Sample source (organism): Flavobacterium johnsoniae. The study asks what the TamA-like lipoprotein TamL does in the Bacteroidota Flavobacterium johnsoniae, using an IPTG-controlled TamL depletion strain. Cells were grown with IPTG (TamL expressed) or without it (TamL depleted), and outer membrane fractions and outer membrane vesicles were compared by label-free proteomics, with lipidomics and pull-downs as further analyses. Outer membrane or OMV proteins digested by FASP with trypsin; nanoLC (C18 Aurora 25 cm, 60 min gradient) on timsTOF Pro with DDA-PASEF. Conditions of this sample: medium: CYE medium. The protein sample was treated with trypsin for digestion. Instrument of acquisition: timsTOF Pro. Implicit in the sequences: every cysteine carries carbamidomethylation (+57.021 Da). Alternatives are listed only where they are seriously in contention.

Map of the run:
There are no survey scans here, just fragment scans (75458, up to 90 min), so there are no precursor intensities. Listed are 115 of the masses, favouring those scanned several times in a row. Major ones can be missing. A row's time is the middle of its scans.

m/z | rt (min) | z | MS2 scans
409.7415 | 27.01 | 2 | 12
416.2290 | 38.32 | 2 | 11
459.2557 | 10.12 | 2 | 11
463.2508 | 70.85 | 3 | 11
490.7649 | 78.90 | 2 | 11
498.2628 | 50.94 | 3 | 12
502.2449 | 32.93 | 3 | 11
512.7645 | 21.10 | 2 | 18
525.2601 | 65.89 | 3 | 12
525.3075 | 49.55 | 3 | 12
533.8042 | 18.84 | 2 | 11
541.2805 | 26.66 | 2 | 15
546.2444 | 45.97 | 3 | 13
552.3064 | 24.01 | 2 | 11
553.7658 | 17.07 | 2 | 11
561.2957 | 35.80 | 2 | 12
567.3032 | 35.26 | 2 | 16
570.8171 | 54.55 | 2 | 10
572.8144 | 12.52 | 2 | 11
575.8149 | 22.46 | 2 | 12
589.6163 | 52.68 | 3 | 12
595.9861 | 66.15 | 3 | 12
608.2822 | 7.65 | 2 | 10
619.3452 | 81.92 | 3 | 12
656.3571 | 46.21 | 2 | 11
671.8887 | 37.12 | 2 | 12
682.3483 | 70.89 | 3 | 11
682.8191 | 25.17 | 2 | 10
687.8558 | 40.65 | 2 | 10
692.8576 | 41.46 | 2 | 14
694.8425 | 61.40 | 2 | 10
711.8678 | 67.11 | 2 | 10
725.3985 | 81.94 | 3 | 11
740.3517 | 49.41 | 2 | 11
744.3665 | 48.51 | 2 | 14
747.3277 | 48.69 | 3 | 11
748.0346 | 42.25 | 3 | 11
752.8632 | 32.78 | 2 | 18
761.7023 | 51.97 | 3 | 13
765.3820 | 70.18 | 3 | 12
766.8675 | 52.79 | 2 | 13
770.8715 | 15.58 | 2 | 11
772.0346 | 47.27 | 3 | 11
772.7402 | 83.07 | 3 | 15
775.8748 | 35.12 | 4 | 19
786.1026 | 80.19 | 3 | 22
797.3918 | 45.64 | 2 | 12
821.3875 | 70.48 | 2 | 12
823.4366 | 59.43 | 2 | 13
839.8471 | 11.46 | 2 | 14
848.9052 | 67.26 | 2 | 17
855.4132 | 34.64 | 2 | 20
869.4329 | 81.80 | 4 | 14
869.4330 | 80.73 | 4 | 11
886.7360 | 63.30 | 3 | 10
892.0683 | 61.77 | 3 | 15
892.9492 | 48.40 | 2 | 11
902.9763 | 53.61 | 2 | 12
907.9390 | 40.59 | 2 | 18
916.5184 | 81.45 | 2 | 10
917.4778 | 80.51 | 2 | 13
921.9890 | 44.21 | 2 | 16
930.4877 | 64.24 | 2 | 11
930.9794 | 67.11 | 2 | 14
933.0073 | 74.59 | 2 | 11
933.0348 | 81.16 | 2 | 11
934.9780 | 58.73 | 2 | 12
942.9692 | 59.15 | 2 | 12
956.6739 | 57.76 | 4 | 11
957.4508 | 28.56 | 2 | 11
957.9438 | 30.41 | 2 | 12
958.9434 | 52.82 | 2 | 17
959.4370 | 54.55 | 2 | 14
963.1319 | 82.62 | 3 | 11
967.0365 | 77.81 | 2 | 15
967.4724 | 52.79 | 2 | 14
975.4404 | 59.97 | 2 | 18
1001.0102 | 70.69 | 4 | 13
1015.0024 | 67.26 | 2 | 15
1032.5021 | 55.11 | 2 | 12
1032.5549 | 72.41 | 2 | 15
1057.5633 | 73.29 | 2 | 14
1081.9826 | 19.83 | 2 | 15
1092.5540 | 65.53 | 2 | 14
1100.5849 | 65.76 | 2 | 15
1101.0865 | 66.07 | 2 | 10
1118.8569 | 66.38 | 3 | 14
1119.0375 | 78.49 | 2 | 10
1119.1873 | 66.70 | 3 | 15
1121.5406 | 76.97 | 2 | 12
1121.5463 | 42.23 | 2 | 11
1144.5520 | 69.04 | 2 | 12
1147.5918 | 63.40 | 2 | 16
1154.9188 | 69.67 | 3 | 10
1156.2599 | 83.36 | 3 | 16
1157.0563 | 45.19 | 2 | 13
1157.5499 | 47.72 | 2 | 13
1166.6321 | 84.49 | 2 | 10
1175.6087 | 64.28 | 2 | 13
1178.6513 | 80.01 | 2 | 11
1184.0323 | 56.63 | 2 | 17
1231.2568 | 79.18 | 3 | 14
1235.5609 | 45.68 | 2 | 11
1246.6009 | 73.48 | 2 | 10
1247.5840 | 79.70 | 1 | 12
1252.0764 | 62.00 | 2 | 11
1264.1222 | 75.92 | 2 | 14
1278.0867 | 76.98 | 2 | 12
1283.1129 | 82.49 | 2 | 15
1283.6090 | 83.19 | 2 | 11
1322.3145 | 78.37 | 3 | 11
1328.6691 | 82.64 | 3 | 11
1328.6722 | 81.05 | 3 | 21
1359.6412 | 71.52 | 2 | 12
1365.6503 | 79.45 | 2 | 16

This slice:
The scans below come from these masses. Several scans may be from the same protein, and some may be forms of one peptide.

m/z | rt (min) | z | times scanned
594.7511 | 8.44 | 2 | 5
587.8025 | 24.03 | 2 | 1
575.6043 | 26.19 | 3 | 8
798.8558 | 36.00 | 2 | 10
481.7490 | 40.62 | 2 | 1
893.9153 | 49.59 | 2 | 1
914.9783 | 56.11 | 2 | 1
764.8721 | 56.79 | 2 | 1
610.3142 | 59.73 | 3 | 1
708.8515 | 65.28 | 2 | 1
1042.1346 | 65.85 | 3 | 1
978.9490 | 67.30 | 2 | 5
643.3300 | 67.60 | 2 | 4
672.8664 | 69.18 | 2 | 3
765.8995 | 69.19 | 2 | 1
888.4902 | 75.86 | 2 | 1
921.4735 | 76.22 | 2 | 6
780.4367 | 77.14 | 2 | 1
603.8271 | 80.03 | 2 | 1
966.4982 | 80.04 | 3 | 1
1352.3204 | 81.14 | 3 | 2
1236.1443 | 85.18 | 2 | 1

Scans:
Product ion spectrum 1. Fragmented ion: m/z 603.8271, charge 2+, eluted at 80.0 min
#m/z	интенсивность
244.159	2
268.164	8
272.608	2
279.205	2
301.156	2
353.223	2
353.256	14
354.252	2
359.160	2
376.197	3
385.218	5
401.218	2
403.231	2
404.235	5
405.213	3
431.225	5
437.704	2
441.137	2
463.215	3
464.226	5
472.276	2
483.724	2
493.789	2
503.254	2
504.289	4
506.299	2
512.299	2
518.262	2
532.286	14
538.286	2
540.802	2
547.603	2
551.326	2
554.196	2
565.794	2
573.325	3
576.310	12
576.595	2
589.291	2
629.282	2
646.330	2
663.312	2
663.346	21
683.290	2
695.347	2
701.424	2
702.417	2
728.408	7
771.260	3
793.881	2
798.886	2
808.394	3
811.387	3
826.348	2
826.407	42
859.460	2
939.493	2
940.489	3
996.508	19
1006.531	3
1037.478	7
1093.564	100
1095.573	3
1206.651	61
Assignment: IPGIYSLSNSR
Confidence: 99%
Other contenders: none in contention
Source protein: SusC-like TonB-dependent receptor (Fjoh_0403, A5FMY7)
What each peak is: y3 +NSR 376.20, y5 +LS 576.31, y6 +S 663.35, y7 +Y 826.41, y8 +I 939.49, y9 +G 996.51, y10 +P 1093.56, b3 +IPG 268.16, y7-18 808.39, y10-18(2+) 538.29, p 1206.65, internal-PGIYS 518.26

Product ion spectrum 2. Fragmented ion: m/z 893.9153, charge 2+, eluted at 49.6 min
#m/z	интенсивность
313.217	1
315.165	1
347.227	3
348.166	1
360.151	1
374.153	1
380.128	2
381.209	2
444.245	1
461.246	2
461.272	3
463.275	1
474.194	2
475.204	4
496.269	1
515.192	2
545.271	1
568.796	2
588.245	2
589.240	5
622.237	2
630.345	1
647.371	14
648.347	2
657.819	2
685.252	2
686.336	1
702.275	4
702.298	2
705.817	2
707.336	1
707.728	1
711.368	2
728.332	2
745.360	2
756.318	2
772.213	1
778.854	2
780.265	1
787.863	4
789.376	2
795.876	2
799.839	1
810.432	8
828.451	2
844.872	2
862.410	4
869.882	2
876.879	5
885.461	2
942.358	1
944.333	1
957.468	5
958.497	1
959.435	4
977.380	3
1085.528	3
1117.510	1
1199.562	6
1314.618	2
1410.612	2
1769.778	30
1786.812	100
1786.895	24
Assignment: DPFNNNQM[Oxidation]YSVNSIK
Confidence: 90%
Other contenders: none in contention
Source protein: SusC-like TonB-dependent receptor (Fjoh_0403, A5FMY7)
What each peak is: y3 +SIK 347.23, y4 +N 461.27, y6 +SV 647.37, y7 +Y 810.43, y8 +M[Oxidation] 957.47, y9 +Q 1085.53, y10 +N 1199.56, y13(2+) +FNN 787.86, b3 +DPF 360.15, b4 +N 474.19, b5 +N 588.25, b6 +N 702.28, b8 +QM[Oxidation] 977.38, y4-17 444.25, y6-17 630.35, y12-17 1410.61, y12-17(2+) 705.82, y13-18(2+) 778.85, b6-17 685.25, internal-NSI 315.17

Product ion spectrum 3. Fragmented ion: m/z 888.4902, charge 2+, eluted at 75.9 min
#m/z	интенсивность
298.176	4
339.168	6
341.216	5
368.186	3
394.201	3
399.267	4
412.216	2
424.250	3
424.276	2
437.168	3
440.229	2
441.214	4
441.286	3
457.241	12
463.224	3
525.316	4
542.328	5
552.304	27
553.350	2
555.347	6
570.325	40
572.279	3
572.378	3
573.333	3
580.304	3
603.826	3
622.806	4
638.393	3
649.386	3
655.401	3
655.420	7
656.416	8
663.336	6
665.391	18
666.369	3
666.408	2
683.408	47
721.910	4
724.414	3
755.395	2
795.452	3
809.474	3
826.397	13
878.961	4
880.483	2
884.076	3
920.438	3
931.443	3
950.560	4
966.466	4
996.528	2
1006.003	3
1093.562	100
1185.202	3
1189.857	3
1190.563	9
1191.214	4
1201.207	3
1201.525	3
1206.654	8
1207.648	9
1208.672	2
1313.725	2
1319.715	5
Compared with scan 1, the neutral mass is about 569.33 Da heavier. The peaks in common include scan 1's y6, y7, y9 and y10.
Assignment: TQGGLIIPGIYSLSNSR
Confidence: 90%
Other contenders: none in contention
Source protein: SusC-like TonB-dependent receptor (Fjoh_0403, A5FMY7)
What each peak is: y4 463.22, y6 +SL 663.34, y7 +Y 826.40, y9 +GI 996.53, y10 +P 1093.56, y11 +I 1206.65, y11(2+) 603.83, y12 +I 1319.72, b5 457.24, b6 +I 570.33, b7 +I 683.41, b10 +PGI 950.56, b13 +YSL 1313.73, b6-18 552.30, b7-18 665.39, b7-17 666.37, a6 542.33, internal-GGLI 341.22, y11 M+1 1207.65

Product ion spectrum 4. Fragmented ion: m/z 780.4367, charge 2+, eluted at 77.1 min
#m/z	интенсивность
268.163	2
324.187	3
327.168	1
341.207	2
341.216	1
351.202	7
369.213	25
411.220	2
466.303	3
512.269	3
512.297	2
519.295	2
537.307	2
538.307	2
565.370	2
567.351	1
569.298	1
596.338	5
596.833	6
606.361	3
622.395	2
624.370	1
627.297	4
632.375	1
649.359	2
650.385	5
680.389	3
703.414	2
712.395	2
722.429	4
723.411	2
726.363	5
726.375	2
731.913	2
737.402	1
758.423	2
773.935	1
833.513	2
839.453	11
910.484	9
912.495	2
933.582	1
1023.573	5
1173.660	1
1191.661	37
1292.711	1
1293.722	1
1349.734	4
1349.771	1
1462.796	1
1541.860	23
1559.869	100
Assignment: PLGTPALALVDTYTK
Confidence: 99%
Other contenders: none in contention
Source protein: SusC-like TonB-dependent receptor (Fjoh_0403, A5FMY7)
What each peak is: y3 +YTK 411.22, y4 +T 512.27, y5 +D 627.30, y6 +V 726.36, y7 +L 839.45, y8 +A 910.48, y9 +L 1023.57, y9(2+) 512.30, y11 +PA 1191.66, y11(2+) 596.34, y12 +T 1292.71, y13 +G 1349.73, y14 +L 1462.80, y14(2+) 731.91, b3 +PLG 268.16, b4 +T 369.21, b6 +PA 537.31, b7 +L 650.39, b10 +ALV 933.58, y11-18 1173.66, y14-17(2+) 723.41, b4-18 351.20, b6-18 519.30, b7-18 632.38, b8-18 703.41, a4 341.22, a7 622.40, p 1559.87, internal-GTPA 327.17, internal-PALAL 466.30, internal-PALALV 565.37, y12 M+1 1293.72

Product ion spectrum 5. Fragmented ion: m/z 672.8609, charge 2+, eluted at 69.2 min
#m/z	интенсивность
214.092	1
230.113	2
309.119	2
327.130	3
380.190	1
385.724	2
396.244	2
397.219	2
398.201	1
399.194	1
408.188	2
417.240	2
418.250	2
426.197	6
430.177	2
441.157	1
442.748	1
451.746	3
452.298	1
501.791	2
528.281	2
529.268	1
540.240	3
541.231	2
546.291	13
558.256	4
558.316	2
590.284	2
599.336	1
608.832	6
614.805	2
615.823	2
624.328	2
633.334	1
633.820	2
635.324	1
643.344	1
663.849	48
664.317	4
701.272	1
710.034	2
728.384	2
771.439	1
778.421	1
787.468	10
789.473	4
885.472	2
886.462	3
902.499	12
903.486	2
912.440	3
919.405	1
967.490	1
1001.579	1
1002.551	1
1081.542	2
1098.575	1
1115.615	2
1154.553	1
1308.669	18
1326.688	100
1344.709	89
Assignment: QTNVDIKELER
Confidence: 99%
Other contenders: none in contention
Source protein: SusC-like TonB-dependent receptor (Fjoh_0403, A5FMY7)
What each peak is: y3 +LER 417.24, y4 +E 546.29, y6 +IK 787.47, y7 +D 902.50, y7(2+) 451.75, y8 +V 1001.58, y9 +N 1115.62, y9(2+) 558.32, y10(2+) +T 608.83, b2 +QT 230.11, b5 +NVD 558.26, y4-18 528.28, y4-17 529.27, y6-17(2+) 385.72, y7-17 885.47, y7-18(2+) 442.75, y9-17 1098.58, b3-17 327.13, b4-17 426.20, b5-18 540.24, b5-17 541.23, p-18(2+) 663.85

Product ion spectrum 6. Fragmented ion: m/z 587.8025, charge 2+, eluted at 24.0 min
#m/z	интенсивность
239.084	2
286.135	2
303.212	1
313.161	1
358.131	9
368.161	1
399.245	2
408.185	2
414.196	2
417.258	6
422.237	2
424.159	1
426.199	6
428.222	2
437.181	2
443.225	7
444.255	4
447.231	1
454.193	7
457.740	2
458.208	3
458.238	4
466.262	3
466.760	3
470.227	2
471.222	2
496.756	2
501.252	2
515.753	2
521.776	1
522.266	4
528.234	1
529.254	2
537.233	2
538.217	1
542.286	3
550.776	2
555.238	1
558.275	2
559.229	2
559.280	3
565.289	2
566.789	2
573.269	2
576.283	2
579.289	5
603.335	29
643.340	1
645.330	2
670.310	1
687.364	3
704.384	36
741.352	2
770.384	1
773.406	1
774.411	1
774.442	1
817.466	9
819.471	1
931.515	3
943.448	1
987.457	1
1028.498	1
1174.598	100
Assignment: GGENITWNRK
Confidence: 99%
Other contenders: none in contention
Source protein: SusC-like TonB-dependent receptor (Fjoh_0403, A5FMY7)
What each peak is: y2 +RK 303.21, y3 +N 417.26, y4 +W 603.34, y5 +T 704.38, y6 +I 817.47, y7 +N 931.52, y7(2+) 466.26, y9(2+) +GE 559.28, b4 358.13, b5 +I 471.22, b9 1028.50, y3-18 399.25, y5-17 687.36, y7-17(2+) 457.74, y8-18(2+) 521.78, y8-17(2+) 522.27, y9-17(2+) 550.78, b5-17 454.19, b6-17 555.24, a5 443.23, p-17(2+) 579.29, p 1174.60, internal-GENI 414.20, internal-TWNR 558.28, y7(2+) M+1 466.76

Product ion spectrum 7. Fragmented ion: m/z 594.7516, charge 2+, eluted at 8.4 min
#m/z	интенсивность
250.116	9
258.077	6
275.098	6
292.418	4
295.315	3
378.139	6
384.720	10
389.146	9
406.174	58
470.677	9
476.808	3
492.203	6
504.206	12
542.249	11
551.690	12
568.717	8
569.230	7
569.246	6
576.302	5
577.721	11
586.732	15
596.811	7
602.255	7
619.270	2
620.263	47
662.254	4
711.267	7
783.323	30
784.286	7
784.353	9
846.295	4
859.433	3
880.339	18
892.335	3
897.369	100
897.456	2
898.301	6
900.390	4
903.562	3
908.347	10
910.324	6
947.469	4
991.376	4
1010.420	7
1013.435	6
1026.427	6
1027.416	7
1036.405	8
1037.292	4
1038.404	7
Assignment: YQNYQN[Deamidated]DSR
Confidence: 85%
Other contenders: none in contention
Source protein: SusC-like TonB-dependent receptor (Fjoh_0403, A5FMY7)
What each peak is: y4 492.20, y5 +Q 620.26, y6 +Y 783.32, y7 +N 897.37, b3 +YQN 406.17, b4 +Y 569.23, y5-18 602.26, y7-17 880.34, y8-18(2+) 504.21, b2-17 275.10, b3-17 389.15, b7-17 910.32

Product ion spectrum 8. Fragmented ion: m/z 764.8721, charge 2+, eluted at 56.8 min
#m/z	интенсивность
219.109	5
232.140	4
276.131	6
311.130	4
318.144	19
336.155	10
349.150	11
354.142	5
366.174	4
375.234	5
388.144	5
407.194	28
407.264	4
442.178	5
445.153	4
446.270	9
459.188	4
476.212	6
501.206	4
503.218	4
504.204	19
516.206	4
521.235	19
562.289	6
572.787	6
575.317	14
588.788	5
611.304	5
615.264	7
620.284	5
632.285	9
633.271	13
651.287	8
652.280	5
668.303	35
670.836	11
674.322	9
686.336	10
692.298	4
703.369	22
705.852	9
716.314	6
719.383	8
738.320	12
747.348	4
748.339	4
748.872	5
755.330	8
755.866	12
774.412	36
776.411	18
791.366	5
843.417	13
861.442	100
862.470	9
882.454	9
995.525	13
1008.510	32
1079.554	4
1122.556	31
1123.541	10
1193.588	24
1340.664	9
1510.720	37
Assignment: STFANFSAQETLGR
Confidence: 99%
Other contenders: none in contention
Source protein: SusC-like TonB-dependent receptor (Fjoh_0403, A5FMY7)
What each peak is: y2 +GR 232.14, y4 +TL 446.27, y5 +E 575.32, y6 +Q 703.37, y7 +A 774.41, y8 +S 861.44, y9 +F 1008.51, y10 +N 1122.56, y11 +A 1193.59, y12 +F 1340.66, y12(2+) 670.84, b3 +STF 336.16, b4 +A 407.19, b5 +N 521.24, b6 +F 668.30, b7 +S 755.33, y6-17 686.34, y8-18 843.42, y11-17(2+) 588.79, b3-18 318.14, b5-18 503.22, b5-17 504.20, b6-17 651.29, b7-17 738.32, p-18(2+) 755.87, internal-NFS 349.15

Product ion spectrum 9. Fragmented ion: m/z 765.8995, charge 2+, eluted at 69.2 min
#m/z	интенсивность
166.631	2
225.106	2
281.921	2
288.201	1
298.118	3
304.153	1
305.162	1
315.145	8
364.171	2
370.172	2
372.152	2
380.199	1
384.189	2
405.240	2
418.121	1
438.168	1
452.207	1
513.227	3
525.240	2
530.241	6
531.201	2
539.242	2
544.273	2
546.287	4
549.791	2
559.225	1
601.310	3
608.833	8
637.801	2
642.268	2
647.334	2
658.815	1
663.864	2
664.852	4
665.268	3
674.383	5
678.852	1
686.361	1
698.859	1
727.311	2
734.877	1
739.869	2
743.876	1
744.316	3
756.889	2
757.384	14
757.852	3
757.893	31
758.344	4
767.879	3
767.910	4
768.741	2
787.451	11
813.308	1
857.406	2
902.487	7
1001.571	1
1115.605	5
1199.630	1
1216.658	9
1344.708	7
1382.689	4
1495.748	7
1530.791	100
Against scan 5, the neutral mass is about 186.08 Da heavier. Shared peaks include scan 5's y4, y7, y8, y9 and y10(2+). Moved by the same mass: that scan's b5 to 744.32 (b6 here).
Assignment: WQTNVDIKELER
Confidence: 99%
Other contenders: none in contention
Source protein: SusC-like TonB-dependent receptor (Fjoh_0403, A5FMY7)
What each peak is: y4 546.29, y5 +K 674.38, y7 +DI 902.49, y8 +V 1001.57, y9 +N 1115.61, y10 +T 1216.66, y10(2+) 608.83, y11 +Q 1344.71, b2 +WQ 315.15, b4 +TN 530.24, b6 +VD 744.32, b7 +I 857.41, b11(2+) 678.85, y9-17(2+) 549.79, y10-17 1199.63, y11-18(2+) 663.86, b2-17 298.12, b6-17 727.31, p-18(2+) 756.89, p-17(2+) 757.38, p 1530.79

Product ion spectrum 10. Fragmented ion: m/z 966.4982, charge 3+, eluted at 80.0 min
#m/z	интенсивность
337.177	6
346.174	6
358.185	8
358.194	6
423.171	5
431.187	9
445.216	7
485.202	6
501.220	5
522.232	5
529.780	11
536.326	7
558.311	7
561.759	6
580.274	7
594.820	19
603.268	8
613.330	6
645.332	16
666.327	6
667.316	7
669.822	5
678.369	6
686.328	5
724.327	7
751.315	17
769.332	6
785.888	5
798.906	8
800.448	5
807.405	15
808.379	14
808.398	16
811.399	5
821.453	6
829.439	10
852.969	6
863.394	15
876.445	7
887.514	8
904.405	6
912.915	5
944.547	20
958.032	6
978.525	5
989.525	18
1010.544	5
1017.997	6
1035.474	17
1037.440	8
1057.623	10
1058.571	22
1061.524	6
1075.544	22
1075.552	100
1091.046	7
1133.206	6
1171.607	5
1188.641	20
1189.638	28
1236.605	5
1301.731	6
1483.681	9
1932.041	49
Assignment: NTYFNQITASTQGGLIIPGIYSLSNS[Dehydrated]R
Confidence: 35%
Other contenders: none in contention
Source protein: SusC-like TonB-dependent receptor (Fjoh_0403, A5FMY7), if the peptide is right
What each peak is: y3 +NS[Dehydrated]R 358.19, y4 +S 445.22, y6 +SL 645.33, y7 +Y 808.40, y10 +PGI 1075.55, y11 +I 1188.64, y11(2+) 594.82, y12 +I 1301.73, b14 1483.68, y11-17 1171.61, b6-17 751.32, b7-18 863.39, y11 M+1 1189.64

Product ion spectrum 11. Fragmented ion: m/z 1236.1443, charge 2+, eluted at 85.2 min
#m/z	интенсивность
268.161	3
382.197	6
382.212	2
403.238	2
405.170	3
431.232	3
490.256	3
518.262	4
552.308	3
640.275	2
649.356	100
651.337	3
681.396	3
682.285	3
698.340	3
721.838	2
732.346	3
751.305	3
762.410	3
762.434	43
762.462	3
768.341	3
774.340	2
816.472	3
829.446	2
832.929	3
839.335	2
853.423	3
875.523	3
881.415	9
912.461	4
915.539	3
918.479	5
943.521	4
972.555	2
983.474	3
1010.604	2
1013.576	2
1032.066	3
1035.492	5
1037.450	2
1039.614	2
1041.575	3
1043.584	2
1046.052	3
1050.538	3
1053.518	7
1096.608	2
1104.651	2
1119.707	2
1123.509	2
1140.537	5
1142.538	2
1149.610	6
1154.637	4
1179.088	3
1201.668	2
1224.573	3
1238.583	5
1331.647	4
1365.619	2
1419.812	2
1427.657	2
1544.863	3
Assignment: NTYFNQITASTQGGLIIPGIYSL
Confidence: 90%
Other contenders: none in contention
Source protein: SusC-like TonB-dependent receptor (Fjoh_0403, A5FMY7)
What each peak is: y3 +YSL 382.20, y5 +GI 552.31, y6 +P 649.36, y7 +I 762.43, y8 +I 875.52, b5 640.28, b6 +Q 768.34, b7 +I 881.42, b9 +TA 1053.52, b10 +S 1140.54, b6-17 751.31, b9-18 1035.49, b10-17 1123.51, b11-17 1224.57, a7 853.42, internal-PGIY 431.23, internal-PGIYS 518.26

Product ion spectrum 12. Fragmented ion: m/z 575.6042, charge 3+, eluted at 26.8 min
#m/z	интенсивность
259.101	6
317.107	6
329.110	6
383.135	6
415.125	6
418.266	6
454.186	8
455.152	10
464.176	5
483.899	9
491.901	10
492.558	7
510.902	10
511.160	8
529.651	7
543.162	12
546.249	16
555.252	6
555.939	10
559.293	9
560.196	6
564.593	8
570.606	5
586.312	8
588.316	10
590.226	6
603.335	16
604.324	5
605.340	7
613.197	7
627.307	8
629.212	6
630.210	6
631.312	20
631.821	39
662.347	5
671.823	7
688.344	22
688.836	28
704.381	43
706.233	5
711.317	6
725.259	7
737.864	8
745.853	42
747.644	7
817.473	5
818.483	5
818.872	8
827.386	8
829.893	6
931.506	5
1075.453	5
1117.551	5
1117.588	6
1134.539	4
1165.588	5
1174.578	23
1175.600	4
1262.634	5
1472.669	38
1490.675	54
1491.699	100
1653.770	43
Relative to scan 6, this peptide measures about 550.20 Da heavier. Shared peaks include that scan's y4, y5, y6, y7 and y9(2+).
Assignment: AYN[Deamidated]NSGGENITWNRK
Confidence: 50%
Other contenders: AYNN[Deamidated]SGGENITWNRK (prob. 45%)
Source protein: SusC-like TonB-dependent receptor (Fjoh_0403, A5FMY7)
What each peak is, assuming the first: y4 603.34, y5 +T 704.38, y6 +I 817.47, y7 +N 931.51, y9 +GE 1117.59, y9(2+) 559.29, y10 +G 1174.58, y11(2+) +S 631.31, y12(2+) +N 688.34, y13 +N[Deamidated] 1490.68, y13(2+) 745.85, y14 +Y 1653.77, y14(2+) 827.39, b4 464.18, y4-17 586.31, y13-18 1472.67, y14-17(2+) 818.87, b6-18 590.23, internal-NSG 259.10, internal-N[Deamidated]NS 317.11

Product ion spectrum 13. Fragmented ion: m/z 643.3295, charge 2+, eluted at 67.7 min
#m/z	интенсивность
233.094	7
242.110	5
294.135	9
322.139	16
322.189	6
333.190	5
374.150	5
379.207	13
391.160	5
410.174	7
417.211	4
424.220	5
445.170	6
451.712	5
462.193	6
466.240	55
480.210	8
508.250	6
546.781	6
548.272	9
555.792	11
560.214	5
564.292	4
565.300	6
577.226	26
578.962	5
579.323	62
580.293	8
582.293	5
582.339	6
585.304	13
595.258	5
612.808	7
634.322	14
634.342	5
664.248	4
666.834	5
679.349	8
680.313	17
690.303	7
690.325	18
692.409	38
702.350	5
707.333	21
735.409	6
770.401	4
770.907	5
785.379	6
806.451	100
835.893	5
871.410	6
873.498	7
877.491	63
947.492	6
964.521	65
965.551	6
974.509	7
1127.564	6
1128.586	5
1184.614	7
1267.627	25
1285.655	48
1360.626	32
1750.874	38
Assignment: TGYSANLISGFR
Confidence: 99%
Other contenders: none in contention
Source protein: SusC-like TonB-dependent receptor (Fjoh_0403, A5FMY7)
What each peak is: y2 +FR 322.19, y3 +G 379.21, y4 +S 466.24, y5 +I 579.32, y6 +L 692.41, y7 +N 806.45, y8 +A 877.49, y9 +S 964.52, y10 +Y 1127.56, y10(2+) 564.29, y11 +G 1184.61, b3 +TGY 322.14, b5 +SA 480.21, b7 +NL 707.33, y9-17 947.49, y10-17(2+) 555.79, b4-18 391.16, b5-18 462.19, b6-17 577.23, b7-17 690.30, p-18(2+) 634.32, p 1285.66

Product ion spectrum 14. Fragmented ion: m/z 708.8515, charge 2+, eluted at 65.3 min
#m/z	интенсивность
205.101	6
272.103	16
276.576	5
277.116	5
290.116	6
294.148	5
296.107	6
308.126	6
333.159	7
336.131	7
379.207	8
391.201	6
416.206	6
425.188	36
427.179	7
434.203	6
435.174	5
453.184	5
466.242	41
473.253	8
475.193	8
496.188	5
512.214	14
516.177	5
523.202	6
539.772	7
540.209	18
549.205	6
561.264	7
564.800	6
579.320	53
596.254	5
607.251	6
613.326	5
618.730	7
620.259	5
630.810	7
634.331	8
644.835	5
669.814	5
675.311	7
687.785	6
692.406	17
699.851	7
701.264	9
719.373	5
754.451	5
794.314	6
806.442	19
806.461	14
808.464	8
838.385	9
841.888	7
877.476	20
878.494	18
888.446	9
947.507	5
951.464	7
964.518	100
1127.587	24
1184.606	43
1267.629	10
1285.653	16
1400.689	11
Compared with scan 13, the neutral mass is about 131.04 Da heavier. The peaks in common include that scan's y4, y5, y6, y7, y8, y9, y10 and y11. Moved by the same mass: that scan's b3 to 453.18 (b4 here), b7 to 838.39 (b8 here).
Assignment: MTGYSANLISGFR
Confidence: 99%
Other contenders: none in contention
Source protein: SusC-like TonB-dependent receptor (Fjoh_0403, A5FMY7)
What each peak is: y3 +GFR 379.21, y4 +S 466.24, y5 +I 579.32, y6 +L 692.41, y7 +N 806.46, y8 +A 877.48, y9 +S 964.52, y10 +Y 1127.59, y11 +G 1184.61, y12 +T 1285.65, b3 +MTG 290.12, b4 +Y 453.18, b5 +S 540.21, b8 +ANL 838.39, b9 +I 951.46, y9-17 947.51, y12-18 1267.63, y12-18(2+) 634.33, b3-18 272.10, b4-18 435.17, a2 205.10, a4 425.19, a5 512.21, p-18(2+) 699.85, internal-GYS 308.13

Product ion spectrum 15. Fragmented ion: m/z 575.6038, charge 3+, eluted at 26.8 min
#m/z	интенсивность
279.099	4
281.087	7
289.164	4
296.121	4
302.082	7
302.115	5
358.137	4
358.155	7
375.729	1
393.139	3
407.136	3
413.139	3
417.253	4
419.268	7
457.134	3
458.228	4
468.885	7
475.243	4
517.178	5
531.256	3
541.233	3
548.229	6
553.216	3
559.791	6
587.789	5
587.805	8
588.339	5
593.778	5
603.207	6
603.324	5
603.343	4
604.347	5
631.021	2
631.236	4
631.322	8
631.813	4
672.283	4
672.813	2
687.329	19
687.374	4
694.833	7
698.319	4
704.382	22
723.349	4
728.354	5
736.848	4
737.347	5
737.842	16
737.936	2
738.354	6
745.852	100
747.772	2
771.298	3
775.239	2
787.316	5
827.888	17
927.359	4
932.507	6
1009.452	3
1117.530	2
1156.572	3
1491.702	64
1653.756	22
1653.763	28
Assignment: AYNNSGGEN[Deamidated]ITWNRK
Confidence: 35%
Other contenders: AYNN[Deamidated]SGGENITWNRK (prob. 35%); AYN[Deamidated]NSGGENITWNRK (prob. 25%)
Source protein: SusC-like TonB-dependent receptor (Fjoh_0403, A5FMY7)
What each peak is, assuming the first: y3 +NRK 417.25, y4 +W 603.34, y5 +T 704.38, y7 +N[Deamidated]I 932.51, y9(2+) +GE 559.79, y11(2+) +SG 631.81, y13(2+) +NN 745.85, y14 +Y 1653.76, y13-18(2+) 736.85, y13-17(2+) 737.35

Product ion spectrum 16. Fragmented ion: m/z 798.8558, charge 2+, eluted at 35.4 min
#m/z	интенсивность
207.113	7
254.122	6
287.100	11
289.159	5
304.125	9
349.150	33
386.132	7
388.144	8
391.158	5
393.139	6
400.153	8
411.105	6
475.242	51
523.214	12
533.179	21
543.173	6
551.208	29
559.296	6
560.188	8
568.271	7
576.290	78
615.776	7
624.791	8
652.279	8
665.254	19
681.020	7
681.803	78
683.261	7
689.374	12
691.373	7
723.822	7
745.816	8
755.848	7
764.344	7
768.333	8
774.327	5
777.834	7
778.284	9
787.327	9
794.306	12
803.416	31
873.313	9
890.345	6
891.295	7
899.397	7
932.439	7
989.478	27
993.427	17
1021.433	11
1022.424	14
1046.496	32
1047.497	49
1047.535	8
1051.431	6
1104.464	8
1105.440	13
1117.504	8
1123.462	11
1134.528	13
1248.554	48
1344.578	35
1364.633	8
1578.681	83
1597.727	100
Assignment: AYNN[Deamidated]SGGENITWNR
Confidence: 30%
Other contenders: none in contention
Source protein: SusC-like TonB-dependent receptor (Fjoh_0403, A5FMY7), if the peptide is right
What each peak is: y2 +NR 289.16, y3 +W 475.24, y4 +T 576.29, y5 +I 689.37, y6 +N 803.42, y8 +GE 989.48, y9 +G 1046.50, y11 +N[Deamidated]S 1248.55, y11(2+) 624.79, y12(2+) +N 681.80, b3 +AYN 349.15, b5 +N[Deamidated]S 551.21, b7 +GG 665.25, b8 +E 794.31, b10 +NI 1021.43, y11-18(2+) 615.78, y12-18 1344.58, b9-18 890.35, b9-17 891.30, b11-18 1104.46, b11-17 1105.44, a2 207.11, a5 523.21, a10 993.43, internal-YNN[Deamidated] 393.14

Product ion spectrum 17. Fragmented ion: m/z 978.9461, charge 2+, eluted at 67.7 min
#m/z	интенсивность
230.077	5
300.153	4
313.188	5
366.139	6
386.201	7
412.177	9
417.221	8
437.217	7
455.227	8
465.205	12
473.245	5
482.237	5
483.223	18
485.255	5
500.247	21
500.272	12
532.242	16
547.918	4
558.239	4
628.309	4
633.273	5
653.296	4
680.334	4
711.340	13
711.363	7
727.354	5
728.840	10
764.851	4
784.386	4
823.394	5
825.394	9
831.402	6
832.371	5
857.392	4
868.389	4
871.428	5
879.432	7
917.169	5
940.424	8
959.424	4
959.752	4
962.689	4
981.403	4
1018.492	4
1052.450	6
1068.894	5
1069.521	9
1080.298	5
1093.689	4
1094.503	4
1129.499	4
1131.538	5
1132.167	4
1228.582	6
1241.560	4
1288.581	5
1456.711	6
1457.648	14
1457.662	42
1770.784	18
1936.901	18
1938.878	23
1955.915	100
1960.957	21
Assignment: SVANGAPAYWN[Deamidated]NPYFER
Confidence: 75%
Other contenders: none in contention
Source protein: SusC-like TonB-dependent receptor (Fjoh_0403, A5FMY7), if the peptide is right
What each peak is: y5 711.34, y6 +N 825.39, y7 +N[Deamidated] 940.42, y11 1457.65, y12(2+) +A 764.85, y15 +ANG 1770.78, b6 500.25, b9 +PAY 831.40, b5-17 412.18, b6-18 482.24, b6-17 483.22

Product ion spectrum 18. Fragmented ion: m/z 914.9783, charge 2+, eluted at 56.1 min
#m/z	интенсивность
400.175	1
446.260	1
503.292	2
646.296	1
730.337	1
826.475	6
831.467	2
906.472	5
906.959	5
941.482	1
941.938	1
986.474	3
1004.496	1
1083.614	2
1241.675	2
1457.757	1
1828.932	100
Assignment: HNFGENVSLTGVAGGTIR
Confidence: 60%
Other contenders: none in contention
Source protein: SusC-like TonB-dependent receptor (Fjoh_0403, A5FMY7), if the peptide is right
What each peak is: y5 503.29, y9 831.47, p-17(2+) 906.47, p 1828.93

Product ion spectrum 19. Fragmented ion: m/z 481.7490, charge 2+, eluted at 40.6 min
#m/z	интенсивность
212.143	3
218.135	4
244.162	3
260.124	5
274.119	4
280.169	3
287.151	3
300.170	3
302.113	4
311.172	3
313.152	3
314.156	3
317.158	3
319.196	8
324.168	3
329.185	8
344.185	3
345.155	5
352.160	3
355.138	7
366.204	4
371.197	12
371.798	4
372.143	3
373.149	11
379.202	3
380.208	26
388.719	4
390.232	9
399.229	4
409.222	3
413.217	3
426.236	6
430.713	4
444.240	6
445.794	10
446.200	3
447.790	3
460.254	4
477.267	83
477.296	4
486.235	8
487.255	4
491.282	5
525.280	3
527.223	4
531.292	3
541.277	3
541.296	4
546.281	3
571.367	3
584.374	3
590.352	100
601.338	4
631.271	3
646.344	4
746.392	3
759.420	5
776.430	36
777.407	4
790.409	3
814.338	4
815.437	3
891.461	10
Assignment: ADWLSATAK
Confidence: 99%
Other contenders: none in contention
Source protein: SusC-like TonB-dependent receptor (Fjoh_0403, A5FMY7)
What each peak is: y3 +TAK 319.20, y4 +A 390.23, y5 +S 477.27, y6 +L 590.35, y7 +W 776.43, y7(2+) 388.72, y8 +D 891.46, b3 +ADW 373.15, b4 +L 486.24, y7-17(2+) 380.21, b3-18 355.14, a3 345.16, internal-SAT 260.12, internal-DW-28 274.12, internal-WL 300.17, internal-DW 302.11

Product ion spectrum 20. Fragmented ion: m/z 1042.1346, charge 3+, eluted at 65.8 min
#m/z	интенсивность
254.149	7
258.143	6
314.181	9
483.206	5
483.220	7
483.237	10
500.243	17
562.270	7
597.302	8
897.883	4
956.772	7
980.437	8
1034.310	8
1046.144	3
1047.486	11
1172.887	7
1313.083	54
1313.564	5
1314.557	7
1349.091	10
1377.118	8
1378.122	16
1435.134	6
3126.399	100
Assignment: SVANGAPAYWNNPYFERYQNYQNDSR
Confidence: 60%
Other contenders: none in contention
Source protein: SusC-like TonB-dependent receptor (Fjoh_0403, A5FMY7), if the peptide is right
What each peak is: y20(2+) 1313.08, y22(2+) +GA 1377.12, b3 +SVA 258.14, b6 +NGA 500.24, b7 +P 597.30, b6-17 483.22, internal-RYQN 562.27

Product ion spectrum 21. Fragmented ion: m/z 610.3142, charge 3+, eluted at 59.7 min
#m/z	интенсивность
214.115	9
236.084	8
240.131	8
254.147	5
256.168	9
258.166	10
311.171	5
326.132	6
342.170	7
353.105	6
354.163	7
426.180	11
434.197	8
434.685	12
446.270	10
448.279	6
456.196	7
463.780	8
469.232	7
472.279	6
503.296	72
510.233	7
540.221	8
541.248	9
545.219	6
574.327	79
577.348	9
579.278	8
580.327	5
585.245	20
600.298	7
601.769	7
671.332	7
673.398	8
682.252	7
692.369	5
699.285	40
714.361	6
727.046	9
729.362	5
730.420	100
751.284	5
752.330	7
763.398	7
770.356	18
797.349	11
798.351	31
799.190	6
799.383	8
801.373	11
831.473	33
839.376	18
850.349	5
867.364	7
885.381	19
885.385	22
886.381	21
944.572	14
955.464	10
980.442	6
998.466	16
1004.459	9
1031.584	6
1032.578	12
Assignment: HNFGENVSLTGVAGGTIR
Confidence: 99%
Other contenders: none in contention
Source protein: SusC-like TonB-dependent receptor (Fjoh_0403, A5FMY7)
What each peak is: y4 446.27, y5 +G 503.30, y6 +A 574.33, y7 +V 673.40, y8 +G 730.42, y9 +T 831.47, y11 +SL 1031.58, b4 456.20, b5 +E 585.25, b6 +N 699.29, b7 +V 798.35, b8 +S 885.39, b9 +L 998.47, y10-18(2+) 463.78, b6-17 682.25, b8-18 867.36, b8-18(2+) 434.20, b8-17(2+) 434.69, b9-18 980.44, b10-18(2+) 541.25, a7 770.36, b8 M+1 886.38

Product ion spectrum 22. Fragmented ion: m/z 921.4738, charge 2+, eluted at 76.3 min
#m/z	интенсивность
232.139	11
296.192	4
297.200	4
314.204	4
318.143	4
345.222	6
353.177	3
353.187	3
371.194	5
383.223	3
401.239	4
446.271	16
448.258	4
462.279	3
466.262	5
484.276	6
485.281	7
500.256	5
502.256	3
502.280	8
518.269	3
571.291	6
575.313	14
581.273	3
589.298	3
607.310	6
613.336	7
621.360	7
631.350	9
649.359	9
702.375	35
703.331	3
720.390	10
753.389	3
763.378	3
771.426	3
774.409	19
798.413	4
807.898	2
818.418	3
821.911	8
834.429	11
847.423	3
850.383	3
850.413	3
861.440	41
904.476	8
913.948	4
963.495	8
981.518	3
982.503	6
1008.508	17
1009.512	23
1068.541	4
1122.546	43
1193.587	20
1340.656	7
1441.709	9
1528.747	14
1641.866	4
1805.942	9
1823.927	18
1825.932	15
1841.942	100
Against scan 8, the neutral mass is about 313.20 Da heavier. The peaks in common include scan 8's y4, y5, y7, y8, y9, y10, y11 and y12. Moved by the same mass: scan 8's b3 to 649.36 (b6 here), b4 to 720.39 (b7 here), b5 to 834.43 (b8 here), b6 to 981.52 (b9 here), b7 to 1068.54 (b10 here).
Assignment: LSLSTFANFSAQETLGR
Confidence: 99%
Other contenders: none in contention
Source protein: SusC-like TonB-dependent receptor (Fjoh_0403, A5FMY7)
What each peak is: y2 +GR 232.14, y3 +L 345.22, y4 +T 446.27, y5 +E 575.31, y7 +AQ 774.41, y8 +S 861.44, y9 +F 1008.51, y10 +N 1122.55, y11 +A 1193.59, y12 +F 1340.66, y13 +T 1441.71, y14 +S 1528.75, b3 +LSL 314.20, b4 +S 401.24, b5 +T 502.28, b6 +F 649.36, b7 +A 720.39, b8 +N 834.43, b9 +F 981.52, b10 +S 1068.54, b3-18 296.19, b4-18 383.22, b5-18 484.28, b6-18 631.35, b7-18 702.38, b9-18 963.50, a6 621.36, p 1841.94

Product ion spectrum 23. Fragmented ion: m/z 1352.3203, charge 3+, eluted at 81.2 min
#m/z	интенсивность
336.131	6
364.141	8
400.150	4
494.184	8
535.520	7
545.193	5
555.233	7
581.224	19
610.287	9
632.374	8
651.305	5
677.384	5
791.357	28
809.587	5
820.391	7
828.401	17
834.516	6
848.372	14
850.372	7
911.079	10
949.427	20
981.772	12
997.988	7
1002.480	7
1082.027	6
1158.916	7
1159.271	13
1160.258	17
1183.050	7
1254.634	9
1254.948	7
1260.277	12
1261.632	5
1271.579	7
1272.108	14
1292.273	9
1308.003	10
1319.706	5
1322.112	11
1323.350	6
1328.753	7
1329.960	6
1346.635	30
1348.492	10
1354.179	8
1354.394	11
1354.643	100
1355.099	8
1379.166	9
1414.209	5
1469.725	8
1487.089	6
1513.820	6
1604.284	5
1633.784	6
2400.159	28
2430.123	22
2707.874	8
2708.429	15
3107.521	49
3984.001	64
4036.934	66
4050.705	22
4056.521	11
Assignment: GGYSESPLGTPALALVDTYTKYDPFNNNQMYSVNSIK
Confidence: 90%
Other contenders: none in contention
Source protein: SusC-like TonB-dependent receptor (Fjoh_0403, A5FMY7)
What each peak is: y14(2+) 828.40, y18(2+) 1082.03, y21(2+) +DTY 1271.58, y25(2+) 1469.73, y28(2+) +TPA 1604.28, b5 494.18, b6 +S 581.22, b8 +PL 791.36, b9 +G 848.37, b10 +T 949.43, b23 2400.16, p-17(3+) 1346.64

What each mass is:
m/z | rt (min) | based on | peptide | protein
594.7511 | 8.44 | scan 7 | YQNYQN[Deamidated]DSR | SusC-like TonB-dependent receptor (A5FMY7)
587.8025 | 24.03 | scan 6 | GGENITWNRK | SusC-like TonB-dependent receptor (A5FMY7)
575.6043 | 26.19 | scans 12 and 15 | AYN[Deamidated]NSGGENITWNRK (site uncertain) | SusC-like TonB-dependent receptor (A5FMY7)
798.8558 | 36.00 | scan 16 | AYNN[Deamidated]SGGENITWNR (only a guess) | SusC-like TonB-dependent receptor (A5FMY7), if the peptide is right
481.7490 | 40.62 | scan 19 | ADWLSATAK | SusC-like TonB-dependent receptor (A5FMY7)
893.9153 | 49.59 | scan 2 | DPFNNNQM[Oxidation]YSVNSIK | SusC-like TonB-dependent receptor (A5FMY7)
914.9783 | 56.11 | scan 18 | HNFGENVSLTGVAGGTIR (uncertain) | SusC-like TonB-dependent receptor (A5FMY7), if the peptide is right
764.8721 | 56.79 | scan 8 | STFANFSAQETLGR | SusC-like TonB-dependent receptor (A5FMY7)
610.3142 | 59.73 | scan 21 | HNFGENVSLTGVAGGTIR | SusC-like TonB-dependent receptor (A5FMY7)
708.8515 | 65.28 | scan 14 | MTGYSANLISGFR | SusC-like TonB-dependent receptor (A5FMY7)
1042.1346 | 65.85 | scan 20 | SVANGAPAYWNNPYFERYQNYQNDSR (uncertain) | SusC-like TonB-dependent receptor (A5FMY7), if the peptide is right
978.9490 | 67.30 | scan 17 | SVANGAPAYWN[Deamidated]NPYFER (uncertain) | SusC-like TonB-dependent receptor (A5FMY7), if the peptide is right
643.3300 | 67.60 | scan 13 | TGYSANLISGFR | SusC-like TonB-dependent receptor (A5FMY7)
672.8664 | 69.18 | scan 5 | QTNVDIKELER | SusC-like TonB-dependent receptor (A5FMY7)
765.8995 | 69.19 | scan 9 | WQTNVDIKELER | SusC-like TonB-dependent receptor (A5FMY7)
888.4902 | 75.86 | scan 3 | TQGGLIIPGIYSLSNSR | SusC-like TonB-dependent receptor (A5FMY7)
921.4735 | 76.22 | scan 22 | LSLSTFANFSAQETLGR | SusC-like TonB-dependent receptor (A5FMY7)
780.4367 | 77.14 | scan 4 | PLGTPALALVDTYTK | SusC-like TonB-dependent receptor (A5FMY7)
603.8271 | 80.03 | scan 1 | IPGIYSLSNSR | SusC-like TonB-dependent receptor (A5FMY7)
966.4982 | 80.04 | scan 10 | NTYFNQITASTQGGLIIPGIYSLSNS[Dehydrated]R (only a guess) | SusC-like TonB-dependent receptor (A5FMY7), if the peptide is right
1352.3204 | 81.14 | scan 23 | GGYSESPLGTPALALVDTYTKYDPFNNNQMYSVNSIK | SusC-like TonB-dependent receptor (A5FMY7)
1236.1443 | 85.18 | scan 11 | NTYFNQITASTQGGLIIPGIYSL | SusC-like TonB-dependent receptor (A5FMY7)

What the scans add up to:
- Scans 1, 2, 3, 4, 5, 6, 7, 8, 9, 11, 12, 13, 14, 15, 19, 21, 22 and 23: 17 peptides of SusC-like TonB-dependent receptor (Fjoh_0403, A5FMY7). These scans cover residues 413-429, 431-443, 446-472, 490-498, 512-520, 574-618 and 696-732 of its 1083 residues. Scans 10, 16, 17, 18 and 20 may belong here too.